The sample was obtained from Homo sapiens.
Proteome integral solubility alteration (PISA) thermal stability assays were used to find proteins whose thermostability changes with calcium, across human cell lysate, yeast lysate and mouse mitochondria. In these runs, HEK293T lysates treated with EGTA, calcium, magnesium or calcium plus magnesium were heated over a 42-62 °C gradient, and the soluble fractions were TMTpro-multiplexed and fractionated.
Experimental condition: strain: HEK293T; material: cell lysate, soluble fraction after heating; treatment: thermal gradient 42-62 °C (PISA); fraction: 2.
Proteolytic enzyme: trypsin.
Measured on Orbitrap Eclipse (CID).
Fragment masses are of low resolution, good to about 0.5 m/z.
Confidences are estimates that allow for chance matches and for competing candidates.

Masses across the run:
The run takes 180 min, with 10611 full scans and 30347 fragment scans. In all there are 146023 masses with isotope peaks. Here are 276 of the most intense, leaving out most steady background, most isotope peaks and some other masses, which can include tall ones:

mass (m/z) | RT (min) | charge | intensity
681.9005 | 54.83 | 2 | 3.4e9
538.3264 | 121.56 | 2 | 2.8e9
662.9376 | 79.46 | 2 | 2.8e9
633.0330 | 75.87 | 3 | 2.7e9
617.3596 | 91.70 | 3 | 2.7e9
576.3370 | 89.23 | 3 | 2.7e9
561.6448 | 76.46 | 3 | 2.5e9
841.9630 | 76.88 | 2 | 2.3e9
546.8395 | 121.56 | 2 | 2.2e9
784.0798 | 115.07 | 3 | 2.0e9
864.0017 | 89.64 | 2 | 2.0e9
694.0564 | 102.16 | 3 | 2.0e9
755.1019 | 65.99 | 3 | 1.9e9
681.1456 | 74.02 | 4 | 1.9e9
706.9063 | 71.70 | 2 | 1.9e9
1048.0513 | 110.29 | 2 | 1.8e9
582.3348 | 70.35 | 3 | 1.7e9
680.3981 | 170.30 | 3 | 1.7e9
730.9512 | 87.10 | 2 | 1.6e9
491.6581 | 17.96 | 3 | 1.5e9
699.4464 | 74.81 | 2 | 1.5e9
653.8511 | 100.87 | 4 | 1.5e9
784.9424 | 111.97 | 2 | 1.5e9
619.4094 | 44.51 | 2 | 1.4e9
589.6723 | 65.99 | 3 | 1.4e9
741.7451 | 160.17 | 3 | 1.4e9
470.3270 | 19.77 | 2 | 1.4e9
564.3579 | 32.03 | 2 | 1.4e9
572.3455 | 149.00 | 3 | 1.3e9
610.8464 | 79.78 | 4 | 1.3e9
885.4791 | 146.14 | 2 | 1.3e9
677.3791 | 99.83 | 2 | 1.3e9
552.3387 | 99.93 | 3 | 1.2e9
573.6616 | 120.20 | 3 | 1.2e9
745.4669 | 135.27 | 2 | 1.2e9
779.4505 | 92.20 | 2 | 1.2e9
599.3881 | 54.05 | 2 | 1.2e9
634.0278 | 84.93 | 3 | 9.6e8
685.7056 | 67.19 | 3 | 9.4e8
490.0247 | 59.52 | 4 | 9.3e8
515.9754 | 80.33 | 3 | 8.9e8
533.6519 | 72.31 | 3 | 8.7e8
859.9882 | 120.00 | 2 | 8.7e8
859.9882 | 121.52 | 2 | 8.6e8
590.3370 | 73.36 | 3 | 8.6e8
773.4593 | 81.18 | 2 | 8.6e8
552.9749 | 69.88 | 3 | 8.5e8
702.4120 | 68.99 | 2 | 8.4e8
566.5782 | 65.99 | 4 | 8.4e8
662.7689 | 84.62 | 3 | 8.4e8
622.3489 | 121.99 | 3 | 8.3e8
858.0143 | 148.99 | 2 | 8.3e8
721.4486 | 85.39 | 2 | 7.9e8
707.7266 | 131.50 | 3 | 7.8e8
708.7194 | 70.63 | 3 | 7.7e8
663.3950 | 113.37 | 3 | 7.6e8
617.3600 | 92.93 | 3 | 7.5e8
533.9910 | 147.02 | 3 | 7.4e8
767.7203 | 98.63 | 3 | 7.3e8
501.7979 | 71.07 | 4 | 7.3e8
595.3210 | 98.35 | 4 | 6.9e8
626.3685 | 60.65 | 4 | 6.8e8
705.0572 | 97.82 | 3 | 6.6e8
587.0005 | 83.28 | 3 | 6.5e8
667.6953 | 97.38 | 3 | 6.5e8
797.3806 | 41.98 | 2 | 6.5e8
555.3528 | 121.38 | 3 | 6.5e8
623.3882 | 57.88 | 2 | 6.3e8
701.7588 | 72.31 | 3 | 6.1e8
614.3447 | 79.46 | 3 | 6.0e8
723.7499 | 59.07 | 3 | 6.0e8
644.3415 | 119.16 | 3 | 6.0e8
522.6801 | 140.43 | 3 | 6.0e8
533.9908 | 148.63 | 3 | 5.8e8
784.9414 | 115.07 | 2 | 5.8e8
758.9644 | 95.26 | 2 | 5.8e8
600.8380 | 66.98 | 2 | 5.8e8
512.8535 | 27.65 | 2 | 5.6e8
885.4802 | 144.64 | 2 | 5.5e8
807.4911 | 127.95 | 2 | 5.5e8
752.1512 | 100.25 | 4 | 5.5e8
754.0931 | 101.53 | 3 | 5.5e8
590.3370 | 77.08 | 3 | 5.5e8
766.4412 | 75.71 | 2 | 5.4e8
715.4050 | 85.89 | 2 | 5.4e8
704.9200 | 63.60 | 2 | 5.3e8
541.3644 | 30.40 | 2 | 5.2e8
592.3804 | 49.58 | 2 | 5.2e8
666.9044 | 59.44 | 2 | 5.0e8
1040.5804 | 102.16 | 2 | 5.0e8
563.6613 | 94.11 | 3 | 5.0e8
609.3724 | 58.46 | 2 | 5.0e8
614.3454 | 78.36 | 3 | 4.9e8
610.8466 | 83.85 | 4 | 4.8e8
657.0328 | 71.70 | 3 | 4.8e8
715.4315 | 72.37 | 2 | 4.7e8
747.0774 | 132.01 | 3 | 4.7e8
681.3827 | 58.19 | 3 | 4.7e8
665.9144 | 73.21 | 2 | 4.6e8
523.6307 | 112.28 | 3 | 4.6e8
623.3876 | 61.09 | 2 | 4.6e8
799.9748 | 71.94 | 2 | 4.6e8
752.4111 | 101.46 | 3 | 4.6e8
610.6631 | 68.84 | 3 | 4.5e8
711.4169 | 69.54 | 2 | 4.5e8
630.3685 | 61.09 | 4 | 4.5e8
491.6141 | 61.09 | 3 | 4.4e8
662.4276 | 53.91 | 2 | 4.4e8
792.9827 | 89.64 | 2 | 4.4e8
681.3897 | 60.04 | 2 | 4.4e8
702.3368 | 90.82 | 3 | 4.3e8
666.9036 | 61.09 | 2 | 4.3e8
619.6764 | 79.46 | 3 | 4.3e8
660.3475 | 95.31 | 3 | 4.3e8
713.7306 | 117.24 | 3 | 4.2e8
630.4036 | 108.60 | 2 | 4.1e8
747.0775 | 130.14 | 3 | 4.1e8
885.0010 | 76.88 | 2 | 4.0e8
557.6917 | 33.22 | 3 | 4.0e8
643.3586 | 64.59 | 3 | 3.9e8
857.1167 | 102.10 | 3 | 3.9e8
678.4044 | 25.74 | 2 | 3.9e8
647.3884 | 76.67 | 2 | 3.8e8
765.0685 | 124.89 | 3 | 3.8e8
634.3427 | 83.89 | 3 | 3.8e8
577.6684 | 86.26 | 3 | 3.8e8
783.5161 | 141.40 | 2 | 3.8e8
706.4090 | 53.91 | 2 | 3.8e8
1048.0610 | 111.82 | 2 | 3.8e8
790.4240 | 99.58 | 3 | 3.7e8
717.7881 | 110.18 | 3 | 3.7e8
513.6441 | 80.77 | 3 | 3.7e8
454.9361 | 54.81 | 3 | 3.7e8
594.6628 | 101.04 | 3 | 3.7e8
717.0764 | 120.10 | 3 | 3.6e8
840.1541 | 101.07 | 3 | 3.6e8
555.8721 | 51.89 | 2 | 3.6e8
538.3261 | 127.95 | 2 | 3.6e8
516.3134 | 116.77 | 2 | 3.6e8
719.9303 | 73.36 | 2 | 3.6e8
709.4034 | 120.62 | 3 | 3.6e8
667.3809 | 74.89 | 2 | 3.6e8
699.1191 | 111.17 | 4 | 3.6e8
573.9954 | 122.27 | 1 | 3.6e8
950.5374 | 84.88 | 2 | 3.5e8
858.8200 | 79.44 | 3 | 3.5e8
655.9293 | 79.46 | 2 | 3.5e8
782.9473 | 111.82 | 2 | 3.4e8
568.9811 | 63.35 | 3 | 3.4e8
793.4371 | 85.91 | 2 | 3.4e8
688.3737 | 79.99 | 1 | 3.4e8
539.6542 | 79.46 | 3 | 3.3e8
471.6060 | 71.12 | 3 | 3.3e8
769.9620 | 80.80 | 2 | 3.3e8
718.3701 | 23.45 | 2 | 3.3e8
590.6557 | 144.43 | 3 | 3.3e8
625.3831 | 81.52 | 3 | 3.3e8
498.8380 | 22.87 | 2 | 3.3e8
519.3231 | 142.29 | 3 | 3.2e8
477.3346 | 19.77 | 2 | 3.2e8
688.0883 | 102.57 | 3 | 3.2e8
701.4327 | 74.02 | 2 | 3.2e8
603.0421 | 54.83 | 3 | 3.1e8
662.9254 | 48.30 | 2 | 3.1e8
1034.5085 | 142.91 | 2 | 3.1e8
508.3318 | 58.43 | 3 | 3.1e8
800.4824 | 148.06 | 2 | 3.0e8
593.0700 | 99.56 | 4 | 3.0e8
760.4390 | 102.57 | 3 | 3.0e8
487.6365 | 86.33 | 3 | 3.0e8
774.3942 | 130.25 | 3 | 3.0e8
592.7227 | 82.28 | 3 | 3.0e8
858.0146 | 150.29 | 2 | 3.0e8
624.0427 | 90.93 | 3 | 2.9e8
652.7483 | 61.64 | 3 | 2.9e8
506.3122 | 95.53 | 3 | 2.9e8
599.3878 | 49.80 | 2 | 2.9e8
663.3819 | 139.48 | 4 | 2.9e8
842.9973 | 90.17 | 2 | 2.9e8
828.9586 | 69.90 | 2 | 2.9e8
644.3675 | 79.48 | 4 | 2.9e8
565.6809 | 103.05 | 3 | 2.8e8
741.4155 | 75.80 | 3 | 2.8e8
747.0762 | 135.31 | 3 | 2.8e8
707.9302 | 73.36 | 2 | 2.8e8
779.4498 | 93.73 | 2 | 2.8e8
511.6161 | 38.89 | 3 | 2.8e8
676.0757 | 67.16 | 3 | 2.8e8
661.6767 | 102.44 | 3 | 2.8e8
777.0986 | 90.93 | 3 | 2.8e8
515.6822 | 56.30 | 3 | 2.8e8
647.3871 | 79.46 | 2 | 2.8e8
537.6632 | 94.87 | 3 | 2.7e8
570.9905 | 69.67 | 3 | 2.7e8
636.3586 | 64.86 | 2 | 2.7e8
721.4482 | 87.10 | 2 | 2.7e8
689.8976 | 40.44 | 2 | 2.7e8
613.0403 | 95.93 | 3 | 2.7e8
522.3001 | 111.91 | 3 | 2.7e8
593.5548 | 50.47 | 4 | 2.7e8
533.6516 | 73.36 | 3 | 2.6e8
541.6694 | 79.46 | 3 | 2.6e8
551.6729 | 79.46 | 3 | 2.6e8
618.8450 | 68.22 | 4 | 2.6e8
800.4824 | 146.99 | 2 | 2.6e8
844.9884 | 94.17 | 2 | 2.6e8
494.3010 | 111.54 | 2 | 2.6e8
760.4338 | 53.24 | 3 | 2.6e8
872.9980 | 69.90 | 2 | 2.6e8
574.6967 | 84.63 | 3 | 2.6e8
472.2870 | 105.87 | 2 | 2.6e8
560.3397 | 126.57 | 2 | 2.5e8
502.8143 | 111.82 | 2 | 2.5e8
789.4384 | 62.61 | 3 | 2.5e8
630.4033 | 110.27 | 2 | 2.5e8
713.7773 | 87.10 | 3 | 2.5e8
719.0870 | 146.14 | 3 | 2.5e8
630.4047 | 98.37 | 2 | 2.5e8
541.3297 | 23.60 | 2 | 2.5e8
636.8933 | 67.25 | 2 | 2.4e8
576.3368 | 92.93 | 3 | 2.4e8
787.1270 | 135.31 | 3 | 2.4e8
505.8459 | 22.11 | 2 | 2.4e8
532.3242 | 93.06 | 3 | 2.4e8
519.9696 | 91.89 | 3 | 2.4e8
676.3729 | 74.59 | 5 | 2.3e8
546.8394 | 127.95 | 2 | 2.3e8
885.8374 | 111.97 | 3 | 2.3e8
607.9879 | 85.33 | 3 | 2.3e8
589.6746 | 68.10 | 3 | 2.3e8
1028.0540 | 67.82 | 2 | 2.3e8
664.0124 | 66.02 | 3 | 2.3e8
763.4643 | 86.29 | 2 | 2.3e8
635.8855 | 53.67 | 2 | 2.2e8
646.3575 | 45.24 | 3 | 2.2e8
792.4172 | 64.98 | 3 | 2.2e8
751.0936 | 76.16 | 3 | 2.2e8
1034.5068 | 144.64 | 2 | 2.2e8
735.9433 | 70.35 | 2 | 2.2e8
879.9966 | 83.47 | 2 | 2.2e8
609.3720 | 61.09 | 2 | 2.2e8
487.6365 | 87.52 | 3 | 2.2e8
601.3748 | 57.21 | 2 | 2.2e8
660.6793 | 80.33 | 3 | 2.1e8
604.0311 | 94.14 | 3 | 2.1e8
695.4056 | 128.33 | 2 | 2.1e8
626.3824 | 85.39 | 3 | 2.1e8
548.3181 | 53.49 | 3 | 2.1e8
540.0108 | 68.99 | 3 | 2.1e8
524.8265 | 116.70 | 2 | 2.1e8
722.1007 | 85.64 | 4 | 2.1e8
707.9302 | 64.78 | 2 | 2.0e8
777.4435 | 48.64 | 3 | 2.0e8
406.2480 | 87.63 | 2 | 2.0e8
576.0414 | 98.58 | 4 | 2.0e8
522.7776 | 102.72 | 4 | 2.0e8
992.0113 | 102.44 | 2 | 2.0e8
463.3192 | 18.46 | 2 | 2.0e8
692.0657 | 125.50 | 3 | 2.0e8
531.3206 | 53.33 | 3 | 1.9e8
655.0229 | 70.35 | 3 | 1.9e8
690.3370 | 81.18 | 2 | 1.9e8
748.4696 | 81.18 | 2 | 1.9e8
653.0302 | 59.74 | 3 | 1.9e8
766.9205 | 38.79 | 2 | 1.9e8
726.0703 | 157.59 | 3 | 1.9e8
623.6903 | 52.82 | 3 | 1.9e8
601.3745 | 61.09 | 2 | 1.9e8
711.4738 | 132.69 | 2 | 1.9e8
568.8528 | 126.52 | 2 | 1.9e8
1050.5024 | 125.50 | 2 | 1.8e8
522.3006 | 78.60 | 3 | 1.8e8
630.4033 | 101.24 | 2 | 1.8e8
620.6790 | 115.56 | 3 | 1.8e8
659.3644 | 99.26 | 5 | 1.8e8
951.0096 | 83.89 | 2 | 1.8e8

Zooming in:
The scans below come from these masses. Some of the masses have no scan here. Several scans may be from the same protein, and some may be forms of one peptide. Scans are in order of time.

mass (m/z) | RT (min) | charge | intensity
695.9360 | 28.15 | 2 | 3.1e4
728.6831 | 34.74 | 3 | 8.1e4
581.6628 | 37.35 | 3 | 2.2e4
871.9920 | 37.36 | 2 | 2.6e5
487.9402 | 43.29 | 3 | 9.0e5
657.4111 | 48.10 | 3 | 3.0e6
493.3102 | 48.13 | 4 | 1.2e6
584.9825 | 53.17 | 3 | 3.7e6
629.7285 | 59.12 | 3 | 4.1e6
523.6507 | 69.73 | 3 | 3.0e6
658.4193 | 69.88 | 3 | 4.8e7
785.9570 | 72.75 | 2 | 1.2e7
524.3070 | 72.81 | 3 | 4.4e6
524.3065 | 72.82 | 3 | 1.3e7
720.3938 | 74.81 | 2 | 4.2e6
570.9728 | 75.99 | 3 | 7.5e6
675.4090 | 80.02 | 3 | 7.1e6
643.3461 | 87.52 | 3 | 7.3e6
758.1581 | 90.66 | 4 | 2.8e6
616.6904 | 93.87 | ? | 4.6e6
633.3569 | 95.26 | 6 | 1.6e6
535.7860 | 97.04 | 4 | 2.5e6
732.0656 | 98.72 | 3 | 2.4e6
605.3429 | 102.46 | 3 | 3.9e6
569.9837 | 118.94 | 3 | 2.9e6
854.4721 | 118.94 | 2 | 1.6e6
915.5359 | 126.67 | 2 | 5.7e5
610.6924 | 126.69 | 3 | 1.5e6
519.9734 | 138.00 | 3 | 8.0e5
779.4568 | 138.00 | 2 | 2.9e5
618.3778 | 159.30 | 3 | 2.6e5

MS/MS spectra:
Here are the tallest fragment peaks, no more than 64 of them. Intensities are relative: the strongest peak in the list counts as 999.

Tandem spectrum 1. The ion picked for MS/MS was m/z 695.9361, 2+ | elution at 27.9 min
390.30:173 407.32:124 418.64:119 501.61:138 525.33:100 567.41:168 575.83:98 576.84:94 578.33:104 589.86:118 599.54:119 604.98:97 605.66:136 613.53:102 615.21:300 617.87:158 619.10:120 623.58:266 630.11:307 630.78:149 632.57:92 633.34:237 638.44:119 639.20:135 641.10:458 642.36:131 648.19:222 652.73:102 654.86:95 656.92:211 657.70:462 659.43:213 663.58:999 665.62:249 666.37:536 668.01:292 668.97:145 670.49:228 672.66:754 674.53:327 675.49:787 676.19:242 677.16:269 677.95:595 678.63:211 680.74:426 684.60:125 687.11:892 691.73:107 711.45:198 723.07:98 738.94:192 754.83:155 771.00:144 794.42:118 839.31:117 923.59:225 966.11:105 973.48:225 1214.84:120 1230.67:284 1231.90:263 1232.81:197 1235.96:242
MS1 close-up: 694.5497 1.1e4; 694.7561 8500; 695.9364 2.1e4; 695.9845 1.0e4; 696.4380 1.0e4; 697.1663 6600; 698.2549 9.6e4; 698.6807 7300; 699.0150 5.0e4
Plausible peptides: unassigned

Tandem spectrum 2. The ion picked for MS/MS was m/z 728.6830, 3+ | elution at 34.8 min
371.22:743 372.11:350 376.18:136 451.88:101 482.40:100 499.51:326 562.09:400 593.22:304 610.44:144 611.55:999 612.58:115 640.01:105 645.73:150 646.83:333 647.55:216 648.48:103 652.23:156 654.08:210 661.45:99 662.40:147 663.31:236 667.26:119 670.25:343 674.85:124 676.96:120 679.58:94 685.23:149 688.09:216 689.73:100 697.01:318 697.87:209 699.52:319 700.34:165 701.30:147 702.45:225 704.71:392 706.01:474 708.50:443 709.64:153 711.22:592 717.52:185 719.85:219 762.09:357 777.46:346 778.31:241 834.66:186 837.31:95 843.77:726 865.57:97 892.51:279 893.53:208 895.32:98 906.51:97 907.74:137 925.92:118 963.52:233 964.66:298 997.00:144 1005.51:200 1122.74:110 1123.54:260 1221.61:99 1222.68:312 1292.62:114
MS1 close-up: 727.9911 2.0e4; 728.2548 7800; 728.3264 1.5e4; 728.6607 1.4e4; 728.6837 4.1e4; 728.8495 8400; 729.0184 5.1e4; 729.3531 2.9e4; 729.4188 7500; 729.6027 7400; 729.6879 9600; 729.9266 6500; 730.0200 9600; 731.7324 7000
Plausible peptides:
1. [TMTpro]-ASGQESEEVADDYQPVR	0.99
Matched peaks: 611.55 b9++; 371.22 y3; 843.77 b13++; 562.09 b8++; 704.71 y12++ or b11++; 762.09 b12++; 777.46 y6 or b5; 646.83 b10++; 499.51 y4; 892.51 y7; 963.52 y8; 1005.51 b16++; 834.66 b13-H2O++; 662.40 y5; 907.74 b14++; 376.18 b1; 1292.62 b10; 482.40 y8++; 1221.61 b9

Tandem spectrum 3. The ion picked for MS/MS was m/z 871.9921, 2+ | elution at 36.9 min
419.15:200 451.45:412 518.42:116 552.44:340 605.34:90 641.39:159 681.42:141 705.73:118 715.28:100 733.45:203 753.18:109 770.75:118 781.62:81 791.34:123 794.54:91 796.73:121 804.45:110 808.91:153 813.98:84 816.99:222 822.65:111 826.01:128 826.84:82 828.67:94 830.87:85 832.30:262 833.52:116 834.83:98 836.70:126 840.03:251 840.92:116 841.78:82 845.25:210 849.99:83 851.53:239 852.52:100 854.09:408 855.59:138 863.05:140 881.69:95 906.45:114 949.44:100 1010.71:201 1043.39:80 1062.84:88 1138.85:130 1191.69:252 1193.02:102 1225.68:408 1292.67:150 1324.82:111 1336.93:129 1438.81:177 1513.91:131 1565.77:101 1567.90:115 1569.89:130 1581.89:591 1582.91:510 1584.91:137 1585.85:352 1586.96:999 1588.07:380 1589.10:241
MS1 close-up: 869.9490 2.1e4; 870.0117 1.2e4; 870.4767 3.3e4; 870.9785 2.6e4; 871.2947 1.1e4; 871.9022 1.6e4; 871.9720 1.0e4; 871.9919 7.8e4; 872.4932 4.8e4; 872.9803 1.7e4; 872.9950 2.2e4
Plausible peptides:
1. [TMTpro]-NVSQESLETK[TMTpro]	0.99
Matched peaks: 451.45 y1; 1225.68 y8; 552.44 y2; 1191.69 b8; 733.45 b4; 1010.71 y6; 419.15 b1; 1292.67 b9; 681.42 y3; 863.05 parent-H2O++; 518.42 b2; 1324.82 y9; 949.44 b6; 881.69 y5; 794.54 y4; 605.34 b3

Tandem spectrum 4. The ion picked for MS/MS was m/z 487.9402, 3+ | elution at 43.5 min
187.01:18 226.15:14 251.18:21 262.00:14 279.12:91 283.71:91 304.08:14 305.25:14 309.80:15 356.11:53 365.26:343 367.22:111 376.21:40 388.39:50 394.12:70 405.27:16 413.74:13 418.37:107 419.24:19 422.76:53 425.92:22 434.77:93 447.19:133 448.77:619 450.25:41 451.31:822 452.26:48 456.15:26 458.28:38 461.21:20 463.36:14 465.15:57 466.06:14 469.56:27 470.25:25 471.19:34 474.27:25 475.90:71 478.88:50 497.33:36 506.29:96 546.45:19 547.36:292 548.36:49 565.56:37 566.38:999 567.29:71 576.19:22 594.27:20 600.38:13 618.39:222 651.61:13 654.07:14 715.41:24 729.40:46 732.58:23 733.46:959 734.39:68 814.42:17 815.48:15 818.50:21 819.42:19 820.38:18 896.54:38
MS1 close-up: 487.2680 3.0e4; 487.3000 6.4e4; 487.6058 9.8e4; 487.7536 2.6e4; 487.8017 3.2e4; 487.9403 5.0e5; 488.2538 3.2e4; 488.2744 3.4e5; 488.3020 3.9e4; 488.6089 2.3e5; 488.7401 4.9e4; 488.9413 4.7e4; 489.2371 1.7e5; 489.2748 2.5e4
Plausible peptides:
1. [TMTpro]-LEADYDK[TMTpro]	0.99
Matched peaks: 566.38 y2; 733.46 b4; 451.31 y1; 448.77 b5++; 365.26 y3++; 547.36 b2; 618.39 b3; 367.22 b4++; 418.37 b1; 506.29 b6++; 283.71 y2++; 567.29 y2 isotope; 734.39 b4 isotope; 422.76 y4++; 452.26 y1 isotope; 729.40 y3; 896.54 b5; 458.28 y5++; 497.33 b6-H2O++; 715.41 b4-H2O; 419.24 b1 isotope

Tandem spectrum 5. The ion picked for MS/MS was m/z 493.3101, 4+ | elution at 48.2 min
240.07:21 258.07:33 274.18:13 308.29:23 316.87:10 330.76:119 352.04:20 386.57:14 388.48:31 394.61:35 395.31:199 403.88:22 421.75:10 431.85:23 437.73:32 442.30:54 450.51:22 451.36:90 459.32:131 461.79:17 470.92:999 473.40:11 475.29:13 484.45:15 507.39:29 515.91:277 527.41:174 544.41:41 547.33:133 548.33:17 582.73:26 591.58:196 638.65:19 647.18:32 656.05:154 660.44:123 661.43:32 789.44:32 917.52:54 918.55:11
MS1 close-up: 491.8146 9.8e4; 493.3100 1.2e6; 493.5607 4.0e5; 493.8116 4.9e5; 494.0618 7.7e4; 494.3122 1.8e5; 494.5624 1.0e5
Plausible peptides:
1. [TMTpro]-NQIEQLGK[TMTpro]K[TMTpro]	0.99
Matched peaks: 470.92 y3++; 515.91 b6++; 395.31 b4++; 591.58 y5++; 527.41 y4++; 656.05 y6++; 547.33 b2; 459.32 b5++; 660.44 b3; 330.76 b3++; 451.36 y1; 917.52 b5; 442.30 y2++; 544.41 b7++; 789.44 b4; 661.43 b3 isotope; 548.33 b2 isotope; 918.55 b5 isotope

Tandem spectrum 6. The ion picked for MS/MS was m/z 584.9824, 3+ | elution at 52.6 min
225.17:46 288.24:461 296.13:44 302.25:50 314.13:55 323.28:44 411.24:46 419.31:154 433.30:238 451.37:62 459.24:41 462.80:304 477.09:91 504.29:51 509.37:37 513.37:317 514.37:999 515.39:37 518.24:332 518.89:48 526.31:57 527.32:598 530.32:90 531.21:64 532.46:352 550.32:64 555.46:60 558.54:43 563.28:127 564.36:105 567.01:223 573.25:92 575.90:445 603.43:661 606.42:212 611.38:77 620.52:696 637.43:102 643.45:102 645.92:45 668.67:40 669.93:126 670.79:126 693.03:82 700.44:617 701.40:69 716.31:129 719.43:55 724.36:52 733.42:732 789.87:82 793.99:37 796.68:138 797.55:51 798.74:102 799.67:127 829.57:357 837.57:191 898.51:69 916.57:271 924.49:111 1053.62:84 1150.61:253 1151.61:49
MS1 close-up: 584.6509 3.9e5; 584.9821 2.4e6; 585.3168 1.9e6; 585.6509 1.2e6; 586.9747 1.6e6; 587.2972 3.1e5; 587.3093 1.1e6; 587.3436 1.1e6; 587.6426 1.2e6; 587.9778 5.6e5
Plausible peptides:
1. [TMTpro]-QVAPESHWPELR	0.99
Matched peaks: 514.37 y4; 733.42 b10++; 620.52 b8++; 603.43 b3; 700.44 y5 or b4; 527.32 y8++ or b7++; 288.24 y2; 575.90 y9++; 829.57 b5; 532.46 b2; 462.80 y7++; 916.57 b6; 1150.61 y9; 433.30 b1; 567.01 y9-H2O++; 837.57 y6; 419.31 y6++; 924.49 y7; 1053.62 y8 or b7; 789.87 b11++; 898.51 b6-H2O; 1151.61 y9 isotope

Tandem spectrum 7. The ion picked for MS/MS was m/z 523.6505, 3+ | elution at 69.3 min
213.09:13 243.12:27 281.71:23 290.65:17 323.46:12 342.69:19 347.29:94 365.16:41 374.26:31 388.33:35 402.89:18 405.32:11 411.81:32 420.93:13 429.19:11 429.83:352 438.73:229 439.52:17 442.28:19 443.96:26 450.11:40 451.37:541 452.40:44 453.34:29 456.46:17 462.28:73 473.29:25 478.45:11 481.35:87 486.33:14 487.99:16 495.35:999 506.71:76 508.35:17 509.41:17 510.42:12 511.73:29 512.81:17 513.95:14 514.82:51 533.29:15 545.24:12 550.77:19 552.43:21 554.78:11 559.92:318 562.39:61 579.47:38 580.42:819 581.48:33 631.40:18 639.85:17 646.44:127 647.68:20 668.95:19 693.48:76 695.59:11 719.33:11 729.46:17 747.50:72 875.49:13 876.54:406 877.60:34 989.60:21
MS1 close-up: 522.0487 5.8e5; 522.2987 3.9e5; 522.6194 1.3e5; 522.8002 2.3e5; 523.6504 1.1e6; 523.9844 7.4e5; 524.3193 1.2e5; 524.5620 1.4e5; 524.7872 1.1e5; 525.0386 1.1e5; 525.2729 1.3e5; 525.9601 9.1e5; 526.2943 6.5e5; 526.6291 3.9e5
Plausible peptides:
1. [TMTpro]-EVITEIEK[TMTpro]	0.95
2. [TMTpro]-EVLTELEK[TMTpro]	0.05
The sequence fits with Ile and with Leu.
Matched peaks, taking the likeliest candidate: 495.35 b6++; 580.42 y2; 451.37 y1; 876.54 b5; 429.83 b5-H2O++; 559.92 b7++; 438.73 b5++; 646.44 b3; 347.29 y3++; 693.48 y3; 462.28 y5++; 747.50 b4; 562.39 y2-H2O; 452.40 y1 isotope; 877.60 b5 isotope; 581.48 y2 isotope; 411.81 y4++; 374.26 b4++; 989.60 b6

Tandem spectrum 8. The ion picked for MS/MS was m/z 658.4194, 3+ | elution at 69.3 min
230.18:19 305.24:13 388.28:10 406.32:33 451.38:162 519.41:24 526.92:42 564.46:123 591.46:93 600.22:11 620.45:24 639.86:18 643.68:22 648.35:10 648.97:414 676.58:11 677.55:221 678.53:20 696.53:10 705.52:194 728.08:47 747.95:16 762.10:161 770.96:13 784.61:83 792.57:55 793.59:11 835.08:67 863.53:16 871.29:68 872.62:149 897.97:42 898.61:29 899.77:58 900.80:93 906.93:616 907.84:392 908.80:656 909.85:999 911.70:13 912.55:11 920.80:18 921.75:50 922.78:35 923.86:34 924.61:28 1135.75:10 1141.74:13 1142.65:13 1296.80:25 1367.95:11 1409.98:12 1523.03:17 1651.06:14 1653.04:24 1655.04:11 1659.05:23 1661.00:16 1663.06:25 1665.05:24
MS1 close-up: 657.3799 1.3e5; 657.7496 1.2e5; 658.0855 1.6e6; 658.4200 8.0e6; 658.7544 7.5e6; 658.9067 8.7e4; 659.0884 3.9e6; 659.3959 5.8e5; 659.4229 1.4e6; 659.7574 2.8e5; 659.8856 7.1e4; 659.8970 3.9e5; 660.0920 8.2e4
Plausible peptides:
1. [TMTpro]-TLTK[TMTpro]EDIIK[TMTpro]	0.99
Matched peaks: 648.97 b6++; 677.55 y3; 705.52 b7++; 451.38 y1; 762.10 b8++; 564.46 y2; 591.46 b5++; 784.61 y8++; 792.57 y4; 921.75 y5; 728.08 y7++; 526.92 b4++; 922.78 y5 isotope; 406.32 b1; 1296.80 b6; 519.41 b2; 620.45 b3; 678.53 y3 isotope; 1523.03 b8; 1409.98 b7; 793.59 y4 isotope

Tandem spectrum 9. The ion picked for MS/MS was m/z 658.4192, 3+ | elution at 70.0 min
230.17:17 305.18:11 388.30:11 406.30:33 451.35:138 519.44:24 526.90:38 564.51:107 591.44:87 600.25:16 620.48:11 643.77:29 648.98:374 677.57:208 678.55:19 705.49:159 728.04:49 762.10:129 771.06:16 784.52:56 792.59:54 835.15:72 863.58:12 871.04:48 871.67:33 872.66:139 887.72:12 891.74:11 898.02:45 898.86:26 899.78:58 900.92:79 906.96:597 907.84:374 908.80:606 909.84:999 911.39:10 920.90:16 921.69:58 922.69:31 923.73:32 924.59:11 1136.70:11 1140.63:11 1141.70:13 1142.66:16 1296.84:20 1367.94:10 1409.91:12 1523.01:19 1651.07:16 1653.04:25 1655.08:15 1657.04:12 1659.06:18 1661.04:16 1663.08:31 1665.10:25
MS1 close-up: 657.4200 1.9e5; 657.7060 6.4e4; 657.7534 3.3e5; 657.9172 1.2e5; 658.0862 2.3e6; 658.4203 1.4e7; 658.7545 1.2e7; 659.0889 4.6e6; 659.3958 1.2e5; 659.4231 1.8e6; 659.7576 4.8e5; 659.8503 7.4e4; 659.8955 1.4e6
The same precursor as scan 8. The peaks in common include that scan's b8++, y1, y2, y3, y4, y5, y7++ and y8++.
Plausible peptides:
1. [TMTpro]-TLTK[TMTpro]EDIIK[TMTpro]	0.99
Matched peaks: 648.98 b6++; 677.57 y3; 705.49 b7++; 451.35 y1; 762.10 b8++; 564.51 y2; 591.44 b5++; 921.69 y5; 784.52 y8++; 792.59 y4; 728.04 y7++; 526.90 b4++; 406.30 b1; 922.69 y5 isotope; 519.44 b2; 1296.84 b6; 678.55 y3 isotope; 1523.01 b8; 1409.91 b7; 620.48 b3

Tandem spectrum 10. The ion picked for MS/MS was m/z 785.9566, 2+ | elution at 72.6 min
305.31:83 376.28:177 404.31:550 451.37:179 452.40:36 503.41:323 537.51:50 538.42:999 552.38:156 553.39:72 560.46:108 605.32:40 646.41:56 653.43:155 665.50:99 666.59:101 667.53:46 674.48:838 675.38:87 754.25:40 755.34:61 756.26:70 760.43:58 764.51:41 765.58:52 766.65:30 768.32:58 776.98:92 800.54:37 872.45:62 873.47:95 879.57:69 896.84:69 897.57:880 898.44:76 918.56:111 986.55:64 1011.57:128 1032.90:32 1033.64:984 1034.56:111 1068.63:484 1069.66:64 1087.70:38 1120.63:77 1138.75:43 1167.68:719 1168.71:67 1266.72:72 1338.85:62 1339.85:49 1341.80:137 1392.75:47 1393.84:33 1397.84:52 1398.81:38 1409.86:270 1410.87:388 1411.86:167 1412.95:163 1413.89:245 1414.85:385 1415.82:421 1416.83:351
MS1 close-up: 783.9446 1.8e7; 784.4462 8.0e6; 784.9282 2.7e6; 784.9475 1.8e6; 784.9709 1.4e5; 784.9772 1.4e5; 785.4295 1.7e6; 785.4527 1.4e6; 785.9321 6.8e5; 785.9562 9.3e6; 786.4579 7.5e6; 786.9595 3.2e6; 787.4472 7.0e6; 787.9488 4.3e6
Plausible peptides:
1. [TMTpro]-VVGNPFDSK[TMTpro]	0.99
Matched peaks: 538.42 y2; 1033.64 b7; 897.57 y5; 674.48 b4; 1167.68 y8; 404.31 b1; 1068.63 y7; 503.41 b2; 451.37 y1; 376.28 a1; 653.43 y3; 1011.57 y6; 918.56 b6; 1034.56 b7 isotope; 560.46 b3; 776.98 parent-H2O++; 675.38 b4 isotope; 1120.63 b8; 898.44 y5 isotope; 879.57 y5-H2O; 1168.71 y8 isotope; 1069.66 y7 isotope; 646.41 a4; 800.54 y4; 452.40 y1 isotope

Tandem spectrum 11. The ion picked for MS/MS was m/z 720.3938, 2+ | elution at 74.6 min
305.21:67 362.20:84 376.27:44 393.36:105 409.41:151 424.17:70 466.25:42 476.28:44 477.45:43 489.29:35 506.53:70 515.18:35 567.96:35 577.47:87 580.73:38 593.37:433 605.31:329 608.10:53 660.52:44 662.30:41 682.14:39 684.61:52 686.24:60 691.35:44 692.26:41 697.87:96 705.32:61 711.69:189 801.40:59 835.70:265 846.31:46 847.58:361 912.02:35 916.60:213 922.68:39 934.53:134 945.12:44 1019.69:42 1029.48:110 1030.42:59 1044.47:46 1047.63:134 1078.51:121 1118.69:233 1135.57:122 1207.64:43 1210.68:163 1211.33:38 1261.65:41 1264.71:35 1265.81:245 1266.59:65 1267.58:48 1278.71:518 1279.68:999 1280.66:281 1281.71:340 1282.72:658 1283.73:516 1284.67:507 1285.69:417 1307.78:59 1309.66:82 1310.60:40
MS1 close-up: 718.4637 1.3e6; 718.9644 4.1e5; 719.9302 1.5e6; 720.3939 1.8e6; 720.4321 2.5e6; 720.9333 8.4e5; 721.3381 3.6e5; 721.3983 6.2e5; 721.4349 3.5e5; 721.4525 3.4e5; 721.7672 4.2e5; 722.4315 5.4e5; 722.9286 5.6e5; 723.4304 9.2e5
Plausible peptides:
1. [TMTpro]-GNELESIAFR	0.99
Matched peaks: 593.37 y5; 847.58 b5; 605.31 b3; 835.70 y7; 1265.81 b9; 1118.69 b8; 916.60 b6-H2O; 711.69 parent-H2O++; 409.41 y7-H2O++; 1047.63 b7; 934.53 b6; 1078.51 y9; 1029.48 b7-H2O; 393.36 y3; 577.47 a3; 362.20 b1; 506.53 y4; 305.21 y2-NH3; 1030.42 b7-H2O isotope; 476.28 b2; 376.27 y3-NH3; 1019.69 a7; 489.29 y4-NH3

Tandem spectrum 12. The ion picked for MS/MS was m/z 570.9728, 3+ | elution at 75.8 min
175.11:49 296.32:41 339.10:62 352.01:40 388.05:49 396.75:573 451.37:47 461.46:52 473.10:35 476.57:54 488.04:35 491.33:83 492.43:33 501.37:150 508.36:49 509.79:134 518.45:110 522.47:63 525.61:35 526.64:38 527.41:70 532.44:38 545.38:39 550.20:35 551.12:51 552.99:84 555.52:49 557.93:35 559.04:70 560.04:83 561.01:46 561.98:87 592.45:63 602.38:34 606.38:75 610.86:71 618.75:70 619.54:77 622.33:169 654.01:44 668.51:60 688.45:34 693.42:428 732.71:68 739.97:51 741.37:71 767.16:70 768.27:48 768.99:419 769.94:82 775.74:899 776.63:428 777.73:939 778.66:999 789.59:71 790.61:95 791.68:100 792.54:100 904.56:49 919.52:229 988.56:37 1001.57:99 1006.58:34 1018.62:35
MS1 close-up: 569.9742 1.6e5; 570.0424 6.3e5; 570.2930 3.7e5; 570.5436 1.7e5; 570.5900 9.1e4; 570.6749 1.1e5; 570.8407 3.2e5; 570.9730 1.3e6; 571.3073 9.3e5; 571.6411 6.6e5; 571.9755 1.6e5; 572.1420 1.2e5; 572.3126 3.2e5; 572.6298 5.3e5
Plausible peptides:
1. [TMTpro]-WMAPESINFRR	0.99
Matched peaks: 396.75 y6++; 693.42 b3; 768.99 b10++; 919.52 b5; 622.33 b2; 509.79 y8++; 792.54 y6; 1001.57 y8-NH3; 790.61 b4; 491.33 b1; 610.86 y10++; 592.45 y4; 175.11 y1; 545.38 y9++; 988.56 b6-H2O; 1018.62 y8; 1006.58 b6; 688.45 y5-NH3; 492.43 b1 isotope

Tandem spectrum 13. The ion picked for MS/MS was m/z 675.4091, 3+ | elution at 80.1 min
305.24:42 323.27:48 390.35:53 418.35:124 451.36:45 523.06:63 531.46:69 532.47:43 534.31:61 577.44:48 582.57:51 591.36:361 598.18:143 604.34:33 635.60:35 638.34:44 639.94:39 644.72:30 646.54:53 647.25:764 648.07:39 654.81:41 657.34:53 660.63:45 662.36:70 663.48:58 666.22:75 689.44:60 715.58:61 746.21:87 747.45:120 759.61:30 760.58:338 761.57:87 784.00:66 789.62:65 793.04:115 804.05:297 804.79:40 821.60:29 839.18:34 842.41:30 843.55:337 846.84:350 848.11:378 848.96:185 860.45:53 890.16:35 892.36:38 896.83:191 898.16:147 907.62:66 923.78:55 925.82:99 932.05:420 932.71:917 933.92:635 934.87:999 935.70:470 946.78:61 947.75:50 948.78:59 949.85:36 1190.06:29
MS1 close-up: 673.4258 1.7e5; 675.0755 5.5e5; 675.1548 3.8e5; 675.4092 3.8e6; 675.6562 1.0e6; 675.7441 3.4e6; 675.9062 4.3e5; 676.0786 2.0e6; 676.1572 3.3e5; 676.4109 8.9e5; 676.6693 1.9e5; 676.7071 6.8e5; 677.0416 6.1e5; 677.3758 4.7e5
Plausible peptides:
1. [TMTpro]-ILMSK[TMTpro]PVLSGGTGR	0.99
Matched peaks: 647.25 y7; 591.36 b5++; 846.84 b11++; 843.55 y9; 804.05 y13++; 896.83 b12++; 418.35 b1; 747.45 y12++; 925.82 b13++; 746.21 b8++; 662.36 b3; 531.46 b2; 789.62 b9++; 534.31 y6; 689.44 b7++; 638.34 y10++; 648.07 y7 isotope

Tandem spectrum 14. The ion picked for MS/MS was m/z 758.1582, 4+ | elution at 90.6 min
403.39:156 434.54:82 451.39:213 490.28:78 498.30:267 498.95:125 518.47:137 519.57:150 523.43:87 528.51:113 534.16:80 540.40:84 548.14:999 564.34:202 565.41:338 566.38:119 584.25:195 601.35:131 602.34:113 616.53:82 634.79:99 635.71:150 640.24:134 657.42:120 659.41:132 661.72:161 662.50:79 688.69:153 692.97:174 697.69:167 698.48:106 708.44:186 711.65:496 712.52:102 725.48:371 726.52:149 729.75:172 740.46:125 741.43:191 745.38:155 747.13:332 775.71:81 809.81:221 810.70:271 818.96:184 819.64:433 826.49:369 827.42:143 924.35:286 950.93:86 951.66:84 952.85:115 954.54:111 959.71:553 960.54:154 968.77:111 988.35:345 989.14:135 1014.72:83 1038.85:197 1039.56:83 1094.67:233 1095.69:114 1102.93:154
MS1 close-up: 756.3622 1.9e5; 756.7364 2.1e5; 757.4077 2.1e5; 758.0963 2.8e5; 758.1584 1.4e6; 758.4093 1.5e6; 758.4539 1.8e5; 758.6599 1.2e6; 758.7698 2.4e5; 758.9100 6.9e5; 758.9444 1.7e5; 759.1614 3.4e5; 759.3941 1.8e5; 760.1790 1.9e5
Plausible peptides:
1. [TMTpro]-QHSPIQVPMVAGSPLGATQTC[Carbamidomethyl]NK[TMTpro]	0.99
Matched peaks: 548.14 b7++; 959.71 y16-H2O++; 711.65 b10++; 725.48 y3; 826.49 y4; 988.35 b17++; 565.41 y2; 747.13 b11++; 498.30 b6++; 1094.67 b7; 451.39 y1; 1038.85 b18++; 708.44 y3-NH3; 818.96 b13++; 1102.93 b19++; 726.52 y3 isotope; 827.42 y4 isotope; 657.42 b3; 566.38 y2 isotope; 952.85 b16++; 1095.69 b7 isotope; 528.51 y6++; 954.54 y5; 968.77 y16++; 434.54 b5++; 775.71 b12++

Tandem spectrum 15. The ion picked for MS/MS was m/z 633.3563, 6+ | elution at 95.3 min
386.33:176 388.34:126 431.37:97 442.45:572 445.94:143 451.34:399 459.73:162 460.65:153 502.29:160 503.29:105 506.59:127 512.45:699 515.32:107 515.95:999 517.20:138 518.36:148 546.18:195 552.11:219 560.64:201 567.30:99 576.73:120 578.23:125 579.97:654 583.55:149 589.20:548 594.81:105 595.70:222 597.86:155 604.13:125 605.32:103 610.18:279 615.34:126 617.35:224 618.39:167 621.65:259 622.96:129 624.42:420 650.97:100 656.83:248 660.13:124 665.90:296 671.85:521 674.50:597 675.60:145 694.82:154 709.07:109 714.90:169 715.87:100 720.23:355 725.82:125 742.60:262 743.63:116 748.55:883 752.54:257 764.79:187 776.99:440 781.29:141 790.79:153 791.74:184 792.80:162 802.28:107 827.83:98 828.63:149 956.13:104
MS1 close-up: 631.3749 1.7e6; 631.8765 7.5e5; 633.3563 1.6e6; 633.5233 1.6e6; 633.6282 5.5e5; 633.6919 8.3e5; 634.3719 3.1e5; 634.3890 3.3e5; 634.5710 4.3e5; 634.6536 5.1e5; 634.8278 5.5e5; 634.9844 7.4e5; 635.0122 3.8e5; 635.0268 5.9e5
Plausible peptides:
1. [TMTpro]-VVGNPFDSK[TMTpro]TEQGPQVDETQFK[TMTpro]K[TMTpro]	0.99
Matched peaks: 515.95 y3++; 748.55 y14+++; 579.97 y4++; 674.50 b4; 442.45 y2++; 671.85 y12+++; 776.99 b9++; 451.34 y1; 675.60 b4 isotope; 956.13 b12++

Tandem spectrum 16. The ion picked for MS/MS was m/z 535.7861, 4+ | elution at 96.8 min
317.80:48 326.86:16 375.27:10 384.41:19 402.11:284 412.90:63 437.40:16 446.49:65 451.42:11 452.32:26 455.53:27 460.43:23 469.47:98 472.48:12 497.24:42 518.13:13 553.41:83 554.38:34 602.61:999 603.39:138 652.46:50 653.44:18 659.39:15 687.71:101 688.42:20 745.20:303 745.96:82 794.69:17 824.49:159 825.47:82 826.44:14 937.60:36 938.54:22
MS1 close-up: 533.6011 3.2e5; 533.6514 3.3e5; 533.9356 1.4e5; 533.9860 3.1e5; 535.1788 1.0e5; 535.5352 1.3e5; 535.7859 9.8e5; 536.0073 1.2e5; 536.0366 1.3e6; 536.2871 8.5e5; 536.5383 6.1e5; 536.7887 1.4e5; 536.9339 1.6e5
Plausible peptides:
1. [TMTpro]-FTVDGIPYFVDHNRR	0.99
Matched peaks: 602.61 y9++; 745.20 y12++; 402.11 y9+++; 824.49 b5; 687.71 y11++; 469.47 b6++; 553.41 b2; 825.47 b5 isotope; 412.90 b5++; 652.46 b3; 497.24 y12+++; 937.60 b6; 554.38 b2 isotope; 452.32 b1; 938.54 b6 isotope; 653.44 b3 isotope

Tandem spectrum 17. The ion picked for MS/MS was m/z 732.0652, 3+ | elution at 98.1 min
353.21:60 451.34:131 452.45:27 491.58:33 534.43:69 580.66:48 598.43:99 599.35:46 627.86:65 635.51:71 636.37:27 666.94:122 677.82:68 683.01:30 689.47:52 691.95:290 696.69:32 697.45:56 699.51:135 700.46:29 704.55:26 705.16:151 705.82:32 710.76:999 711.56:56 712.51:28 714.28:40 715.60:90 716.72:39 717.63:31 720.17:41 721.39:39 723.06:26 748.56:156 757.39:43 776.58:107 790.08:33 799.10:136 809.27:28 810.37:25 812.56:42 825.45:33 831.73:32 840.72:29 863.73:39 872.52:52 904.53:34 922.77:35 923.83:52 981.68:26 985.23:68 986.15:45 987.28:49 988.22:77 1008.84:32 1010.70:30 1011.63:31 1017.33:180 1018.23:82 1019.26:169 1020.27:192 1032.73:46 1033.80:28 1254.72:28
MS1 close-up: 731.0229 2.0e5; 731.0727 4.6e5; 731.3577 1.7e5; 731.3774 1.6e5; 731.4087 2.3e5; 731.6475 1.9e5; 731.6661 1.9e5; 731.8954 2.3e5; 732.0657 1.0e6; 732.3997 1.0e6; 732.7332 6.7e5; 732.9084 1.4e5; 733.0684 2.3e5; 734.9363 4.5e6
Plausible peptides:
1. [TMTpro]-ERDFPSFAQLTM[Oxidation]K[TMTpro]	0.99
Matched peaks: 691.95 b9++; 748.56 b10++; 799.10 b11++; 699.51 y3; 451.34 y1; 598.43 y2; 627.86 b8++; 599.35 y2 isotope; 812.56 y4; 1011.63 y6; 700.46 y3 isotope; 1254.72 b8; 452.45 y1 isotope

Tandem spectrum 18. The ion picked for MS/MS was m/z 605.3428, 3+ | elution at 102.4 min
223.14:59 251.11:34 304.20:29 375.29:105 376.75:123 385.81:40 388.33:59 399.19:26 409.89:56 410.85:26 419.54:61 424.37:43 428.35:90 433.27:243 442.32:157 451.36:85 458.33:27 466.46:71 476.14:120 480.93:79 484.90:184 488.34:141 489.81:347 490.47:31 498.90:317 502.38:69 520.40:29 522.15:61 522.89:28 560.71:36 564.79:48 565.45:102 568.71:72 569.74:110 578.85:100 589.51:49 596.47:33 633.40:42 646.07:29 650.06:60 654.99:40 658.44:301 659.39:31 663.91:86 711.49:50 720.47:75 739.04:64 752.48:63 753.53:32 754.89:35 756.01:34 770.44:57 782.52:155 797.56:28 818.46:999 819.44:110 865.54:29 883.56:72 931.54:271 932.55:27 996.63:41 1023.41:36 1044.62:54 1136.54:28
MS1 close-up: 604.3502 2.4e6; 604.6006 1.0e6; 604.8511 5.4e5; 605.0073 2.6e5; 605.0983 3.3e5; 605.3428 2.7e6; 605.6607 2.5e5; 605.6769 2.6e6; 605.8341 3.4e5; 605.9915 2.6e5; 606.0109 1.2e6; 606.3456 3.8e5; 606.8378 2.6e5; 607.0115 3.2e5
Plausible peptides:
1. SYSK[TMTpro]LLC[Carbamidomethyl]GLLAER	0.99
Matched peaks: 818.46 y7; 489.81 b6-H2O++; 498.90 b6++; 658.44 y6; 931.54 y8; 433.27 b5-H2O++; 442.32 b5++; 782.52 y11++; 488.34 y4; 376.75 b4-H2O++; 819.44 y7 isotope; 375.29 y3; 578.85 b7++; 663.91 b9++; 720.47 b10++; 883.56 b5; 466.46 y8++; 739.04 y10++; 752.48 b4-H2O; 223.14 a2; 770.44 b4; 409.89 y7++; 1044.62 y9; 996.63 b6; 385.81 b4++; 251.11 b2; 659.39 y6 isotope; 304.20 y2; 865.54 b5-H2O; 522.89 y9++; 932.55 y8 isotope

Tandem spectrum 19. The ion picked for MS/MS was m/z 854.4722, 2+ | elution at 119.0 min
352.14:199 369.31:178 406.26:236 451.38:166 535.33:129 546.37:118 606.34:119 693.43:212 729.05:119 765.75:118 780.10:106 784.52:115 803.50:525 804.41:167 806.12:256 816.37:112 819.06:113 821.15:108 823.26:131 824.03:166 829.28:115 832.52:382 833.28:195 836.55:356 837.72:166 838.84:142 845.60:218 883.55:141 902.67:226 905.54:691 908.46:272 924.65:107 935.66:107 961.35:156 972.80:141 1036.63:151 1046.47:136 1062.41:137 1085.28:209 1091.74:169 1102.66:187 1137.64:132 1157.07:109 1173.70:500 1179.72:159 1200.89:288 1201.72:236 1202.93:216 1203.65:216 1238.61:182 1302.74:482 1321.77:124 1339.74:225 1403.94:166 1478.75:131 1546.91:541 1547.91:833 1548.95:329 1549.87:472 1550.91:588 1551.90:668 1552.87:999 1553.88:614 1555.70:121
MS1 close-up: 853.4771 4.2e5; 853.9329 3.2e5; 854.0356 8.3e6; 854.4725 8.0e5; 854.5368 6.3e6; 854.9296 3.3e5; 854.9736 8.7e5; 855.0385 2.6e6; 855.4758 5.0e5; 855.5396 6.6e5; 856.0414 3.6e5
Plausible peptides:
1. [TMTpro]-TEASLVWFTPPR	0.99
Matched peaks: 905.54 b6; 803.50 y6; 1173.70 y10; 1302.74 y11; 406.26 b1; 902.67 y7; 1339.74 b9; 845.60 parent-H2O++; 693.43 b4; 1102.66 y9; 1238.61 b8; 369.31 y3; 1091.74 b7; 804.41 y6 isotope; 535.33 b2; 1321.77 b9-H2O; 606.34 b3

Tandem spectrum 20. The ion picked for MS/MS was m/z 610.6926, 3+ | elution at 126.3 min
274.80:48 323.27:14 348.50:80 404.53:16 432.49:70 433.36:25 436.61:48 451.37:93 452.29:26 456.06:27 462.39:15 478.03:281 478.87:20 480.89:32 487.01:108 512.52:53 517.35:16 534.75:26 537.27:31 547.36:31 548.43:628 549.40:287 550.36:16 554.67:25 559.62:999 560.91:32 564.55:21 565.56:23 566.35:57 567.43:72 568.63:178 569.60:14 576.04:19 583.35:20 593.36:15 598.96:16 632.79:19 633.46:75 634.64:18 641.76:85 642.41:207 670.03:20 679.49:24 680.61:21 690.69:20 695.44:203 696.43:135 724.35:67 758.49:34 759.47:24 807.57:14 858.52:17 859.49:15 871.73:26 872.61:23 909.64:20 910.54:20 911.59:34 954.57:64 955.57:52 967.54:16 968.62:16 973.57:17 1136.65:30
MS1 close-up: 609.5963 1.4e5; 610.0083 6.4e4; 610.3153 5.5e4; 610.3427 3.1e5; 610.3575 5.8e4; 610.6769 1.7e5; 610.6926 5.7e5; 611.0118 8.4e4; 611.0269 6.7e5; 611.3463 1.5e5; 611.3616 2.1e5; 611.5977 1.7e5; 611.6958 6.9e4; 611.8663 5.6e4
Plausible peptides:
1. [TMTpro]-AGDPILTYFPK[TMTpro]	0.99
Matched peaks: 559.62 b8-H2O++; 548.43 y2; 549.40 y2 isotope; 478.03 b7-H2O++; 695.44 y3; 568.63 b8++; 487.01 b7++; 451.37 y1; 641.76 b9++ or y8++; 954.57 b7-H2O; 758.49 b5; 452.29 y1 isotope

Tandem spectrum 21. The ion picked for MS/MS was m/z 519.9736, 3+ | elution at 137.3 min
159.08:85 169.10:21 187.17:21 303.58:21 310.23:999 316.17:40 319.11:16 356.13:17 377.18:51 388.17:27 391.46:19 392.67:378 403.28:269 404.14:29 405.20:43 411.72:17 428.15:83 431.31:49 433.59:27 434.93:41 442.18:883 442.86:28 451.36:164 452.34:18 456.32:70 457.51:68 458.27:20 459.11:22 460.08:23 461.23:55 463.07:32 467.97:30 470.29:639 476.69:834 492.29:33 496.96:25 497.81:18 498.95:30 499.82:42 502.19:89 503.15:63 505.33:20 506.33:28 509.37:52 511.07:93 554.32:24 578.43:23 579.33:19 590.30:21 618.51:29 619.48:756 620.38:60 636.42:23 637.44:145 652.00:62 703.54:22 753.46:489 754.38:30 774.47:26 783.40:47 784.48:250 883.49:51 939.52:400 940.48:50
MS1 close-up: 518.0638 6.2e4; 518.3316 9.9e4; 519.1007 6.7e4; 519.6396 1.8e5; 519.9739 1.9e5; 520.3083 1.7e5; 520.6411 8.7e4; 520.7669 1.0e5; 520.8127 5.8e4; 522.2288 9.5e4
Plausible peptides:
1. [TMTpro]-GFPFWPAK[TMTpro]	0.98
Matched peaks: 310.23 y3++; 476.69 y5++; 619.48 y3; 470.29 b5++; 753.46 b4; 939.52 b5; 403.28 y4++; 451.36 y1; 159.08 imm(W); 620.38 y3 isotope; 509.37 b2; 940.48 b5 isotope; 754.38 b4 isotope; 554.32 b7++; 578.43 a3; 452.34 y1 isotope

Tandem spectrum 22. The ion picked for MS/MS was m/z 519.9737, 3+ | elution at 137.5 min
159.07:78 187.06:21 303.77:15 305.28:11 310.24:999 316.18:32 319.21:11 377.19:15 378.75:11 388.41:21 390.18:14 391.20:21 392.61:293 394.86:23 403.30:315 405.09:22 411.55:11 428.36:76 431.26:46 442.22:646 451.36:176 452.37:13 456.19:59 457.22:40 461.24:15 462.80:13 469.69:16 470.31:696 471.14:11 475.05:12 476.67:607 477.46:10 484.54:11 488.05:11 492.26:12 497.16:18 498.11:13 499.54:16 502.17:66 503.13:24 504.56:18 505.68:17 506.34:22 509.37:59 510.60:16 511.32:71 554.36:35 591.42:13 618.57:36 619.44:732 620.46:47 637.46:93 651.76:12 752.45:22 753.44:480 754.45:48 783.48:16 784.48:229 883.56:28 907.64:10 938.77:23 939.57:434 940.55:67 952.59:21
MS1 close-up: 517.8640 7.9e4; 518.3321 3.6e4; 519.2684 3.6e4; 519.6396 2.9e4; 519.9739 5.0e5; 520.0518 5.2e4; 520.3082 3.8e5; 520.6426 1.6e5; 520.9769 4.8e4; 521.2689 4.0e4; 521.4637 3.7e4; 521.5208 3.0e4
Same precursor as scan 21 and at about the same time. Shared peaks include that scan's b5, b5++, b7++, y1, y3, y3++, y4++ and y5++.
Plausible peptides:
1. [TMTpro]-GFPFWPAK[TMTpro]	0.99
Matched peaks: 310.24 y3++; 619.44 y3; 470.31 b5++; 476.67 y5++; 753.44 b4; 939.57 b5; 403.30 y4++; 451.36 y1; 159.07 imm(W); 940.55 b5 isotope; 509.37 b2; 754.45 b4 isotope; 620.46 y3 isotope; 554.36 b7++; 952.59 y5; 452.37 y1 isotope

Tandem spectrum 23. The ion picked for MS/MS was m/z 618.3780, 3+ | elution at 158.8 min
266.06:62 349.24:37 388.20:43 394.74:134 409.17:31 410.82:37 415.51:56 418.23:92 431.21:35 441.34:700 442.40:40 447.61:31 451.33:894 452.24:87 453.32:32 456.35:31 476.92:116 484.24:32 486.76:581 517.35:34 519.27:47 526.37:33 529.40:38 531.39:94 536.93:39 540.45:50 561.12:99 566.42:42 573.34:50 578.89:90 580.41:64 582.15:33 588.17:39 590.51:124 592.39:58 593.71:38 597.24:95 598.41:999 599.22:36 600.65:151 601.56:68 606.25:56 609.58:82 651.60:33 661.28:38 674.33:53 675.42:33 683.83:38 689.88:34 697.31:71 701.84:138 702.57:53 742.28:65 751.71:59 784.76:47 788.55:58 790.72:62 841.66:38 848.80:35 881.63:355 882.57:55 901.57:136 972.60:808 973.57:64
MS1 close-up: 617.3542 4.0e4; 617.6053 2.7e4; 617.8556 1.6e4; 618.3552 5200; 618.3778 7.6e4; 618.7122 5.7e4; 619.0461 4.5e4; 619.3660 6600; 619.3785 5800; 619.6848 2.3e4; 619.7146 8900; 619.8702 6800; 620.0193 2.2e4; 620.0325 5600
Plausible peptides:
1. [TMTpro]-IPC[Carbamidomethyl]LLAPSVFK[TMTpro]	0.99
Matched peaks: 598.41 y2; 451.33 y1; 972.60 b6; 441.34 y5++; 486.76 b6++; 881.63 y5; 701.84 b10++; 901.57 b5; 394.74 b4++; 476.92 y6++; 418.23 b1; 578.89 b8++; 452.24 y1 isotope; 580.41 y2-H2O; 973.57 b6 isotope; 788.55 b4; 882.57 y5 isotope; 599.22 y2 isotope

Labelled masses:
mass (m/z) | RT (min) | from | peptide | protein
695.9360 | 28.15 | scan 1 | unassigned | -
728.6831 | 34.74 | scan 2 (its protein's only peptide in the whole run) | [TMTpro]-ASGQESEEVADDYQPVR | RNF168 (rests on one peptide)
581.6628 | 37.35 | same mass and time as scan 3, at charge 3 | [TMTpro]-NVSQESLETK[TMTpro] | RIF1
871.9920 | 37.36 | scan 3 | [TMTpro]-NVSQESLETK[TMTpro] | RIF1
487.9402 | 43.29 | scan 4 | [TMTpro]-LEADYDK[TMTpro] | UPF1
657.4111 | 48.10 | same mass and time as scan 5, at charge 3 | [TMTpro]-NQIEQLGK[TMTpro]K[TMTpro] | AASS
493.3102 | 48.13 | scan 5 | [TMTpro]-NQIEQLGK[TMTpro]K[TMTpro] | AASS
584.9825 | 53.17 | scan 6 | [TMTpro]-QVAPESHWPELR | MVD
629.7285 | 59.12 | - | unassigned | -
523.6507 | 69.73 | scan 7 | [TMTpro]-EVITEIEK[TMTpro] | RIF1 (or a close relative)
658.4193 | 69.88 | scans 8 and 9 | [TMTpro]-TLTK[TMTpro]EDIIK[TMTpro] | IDE
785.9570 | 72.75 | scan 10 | [TMTpro]-VVGNPFDSK[TMTpro] | ALDH2
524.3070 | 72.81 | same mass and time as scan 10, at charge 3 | [TMTpro]-VVGNPFDSK[TMTpro] | ALDH2
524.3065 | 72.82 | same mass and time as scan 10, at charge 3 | [TMTpro]-VVGNPFDSK[TMTpro] | ALDH2
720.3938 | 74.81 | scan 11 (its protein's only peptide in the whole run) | [TMTpro]-GNELESIAFR | SMG6 (rests on one peptide)
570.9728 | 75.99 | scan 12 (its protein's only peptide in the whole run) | [TMTpro]-WMAPESINFRR | PTK2 (rests on one peptide)
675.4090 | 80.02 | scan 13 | [TMTpro]-ILMSK[TMTpro]PVLSGGTGR | ZMYND8
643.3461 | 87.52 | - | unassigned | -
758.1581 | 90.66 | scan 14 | [TMTpro]-QHSPIQVPMVAGSPLGATQTC[Carbamidomethyl]NK[TMTpro] | BANP
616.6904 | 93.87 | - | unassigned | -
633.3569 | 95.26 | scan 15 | [TMTpro]-VVGNPFDSK[TMTpro]TEQGPQVDETQFK[TMTpro]K[TMTpro] | ALDH2
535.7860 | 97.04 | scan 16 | [TMTpro]-FTVDGIPYFVDHNRR | ITCH
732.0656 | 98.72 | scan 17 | [TMTpro]-ERDFPSFAQLTM[Oxidation]K[TMTpro] | MVD
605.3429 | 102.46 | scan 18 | SYSK[TMTpro]LLC[Carbamidomethyl]GLLAER | MIF
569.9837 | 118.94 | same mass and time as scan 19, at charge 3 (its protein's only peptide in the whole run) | [TMTpro]-TEASLVWFTPPR | POLG2 (rests on one peptide)
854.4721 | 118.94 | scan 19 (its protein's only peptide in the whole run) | [TMTpro]-TEASLVWFTPPR | POLG2 (rests on one peptide)
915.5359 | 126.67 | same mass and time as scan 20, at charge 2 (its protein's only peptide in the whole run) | [TMTpro]-AGDPILTYFPK[TMTpro] | TCTN3 (rests on one peptide)
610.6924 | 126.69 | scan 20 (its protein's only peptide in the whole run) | [TMTpro]-AGDPILTYFPK[TMTpro] | TCTN3 (rests on one peptide)
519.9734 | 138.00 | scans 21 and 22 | [TMTpro]-GFPFWPAK[TMTpro] | ZMYND8
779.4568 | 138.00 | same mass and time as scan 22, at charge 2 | [TMTpro]-GFPFWPAK[TMTpro] | ZMYND8
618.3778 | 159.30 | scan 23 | [TMTpro]-IPC[Carbamidomethyl]LLAPSVFK[TMTpro] | BANP

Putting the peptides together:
- Scans 3 and 7: 2 peptides of Telomere-associated protein RIF1 (RIF1, Q5UIP0). These scans cover residues 44-51 and 1871-1880 of its 2472 residues. 1 of the peptides could also come from a close relative.
- Scans 6 and 17: 2 peptides of Diphosphomevalonate decarboxylase (MVD, P53602). These scans cover residues 185-196 and 246-258 of its 400 residues.
- Scans 10 and 15: 2 peptides of Aldehyde dehydrogenase, mitochondrial (ALDH2, P05091). These scans cover residues 347-369 of its 517 residues.
- Scans 13, 21 and 22: 2 peptides of MYND-type zinc finger-containing chromatin reader ZMYND8 (ZMYND8, Q9ULU4). These scans cover residues 287-294 and 409-422 of its 1186 residues.
- Scans 14 and 23: 2 peptides of Protein BANP (BANP, Q8N9N5). These scans cover residues 88-110 and 433-443 of its 519 residues.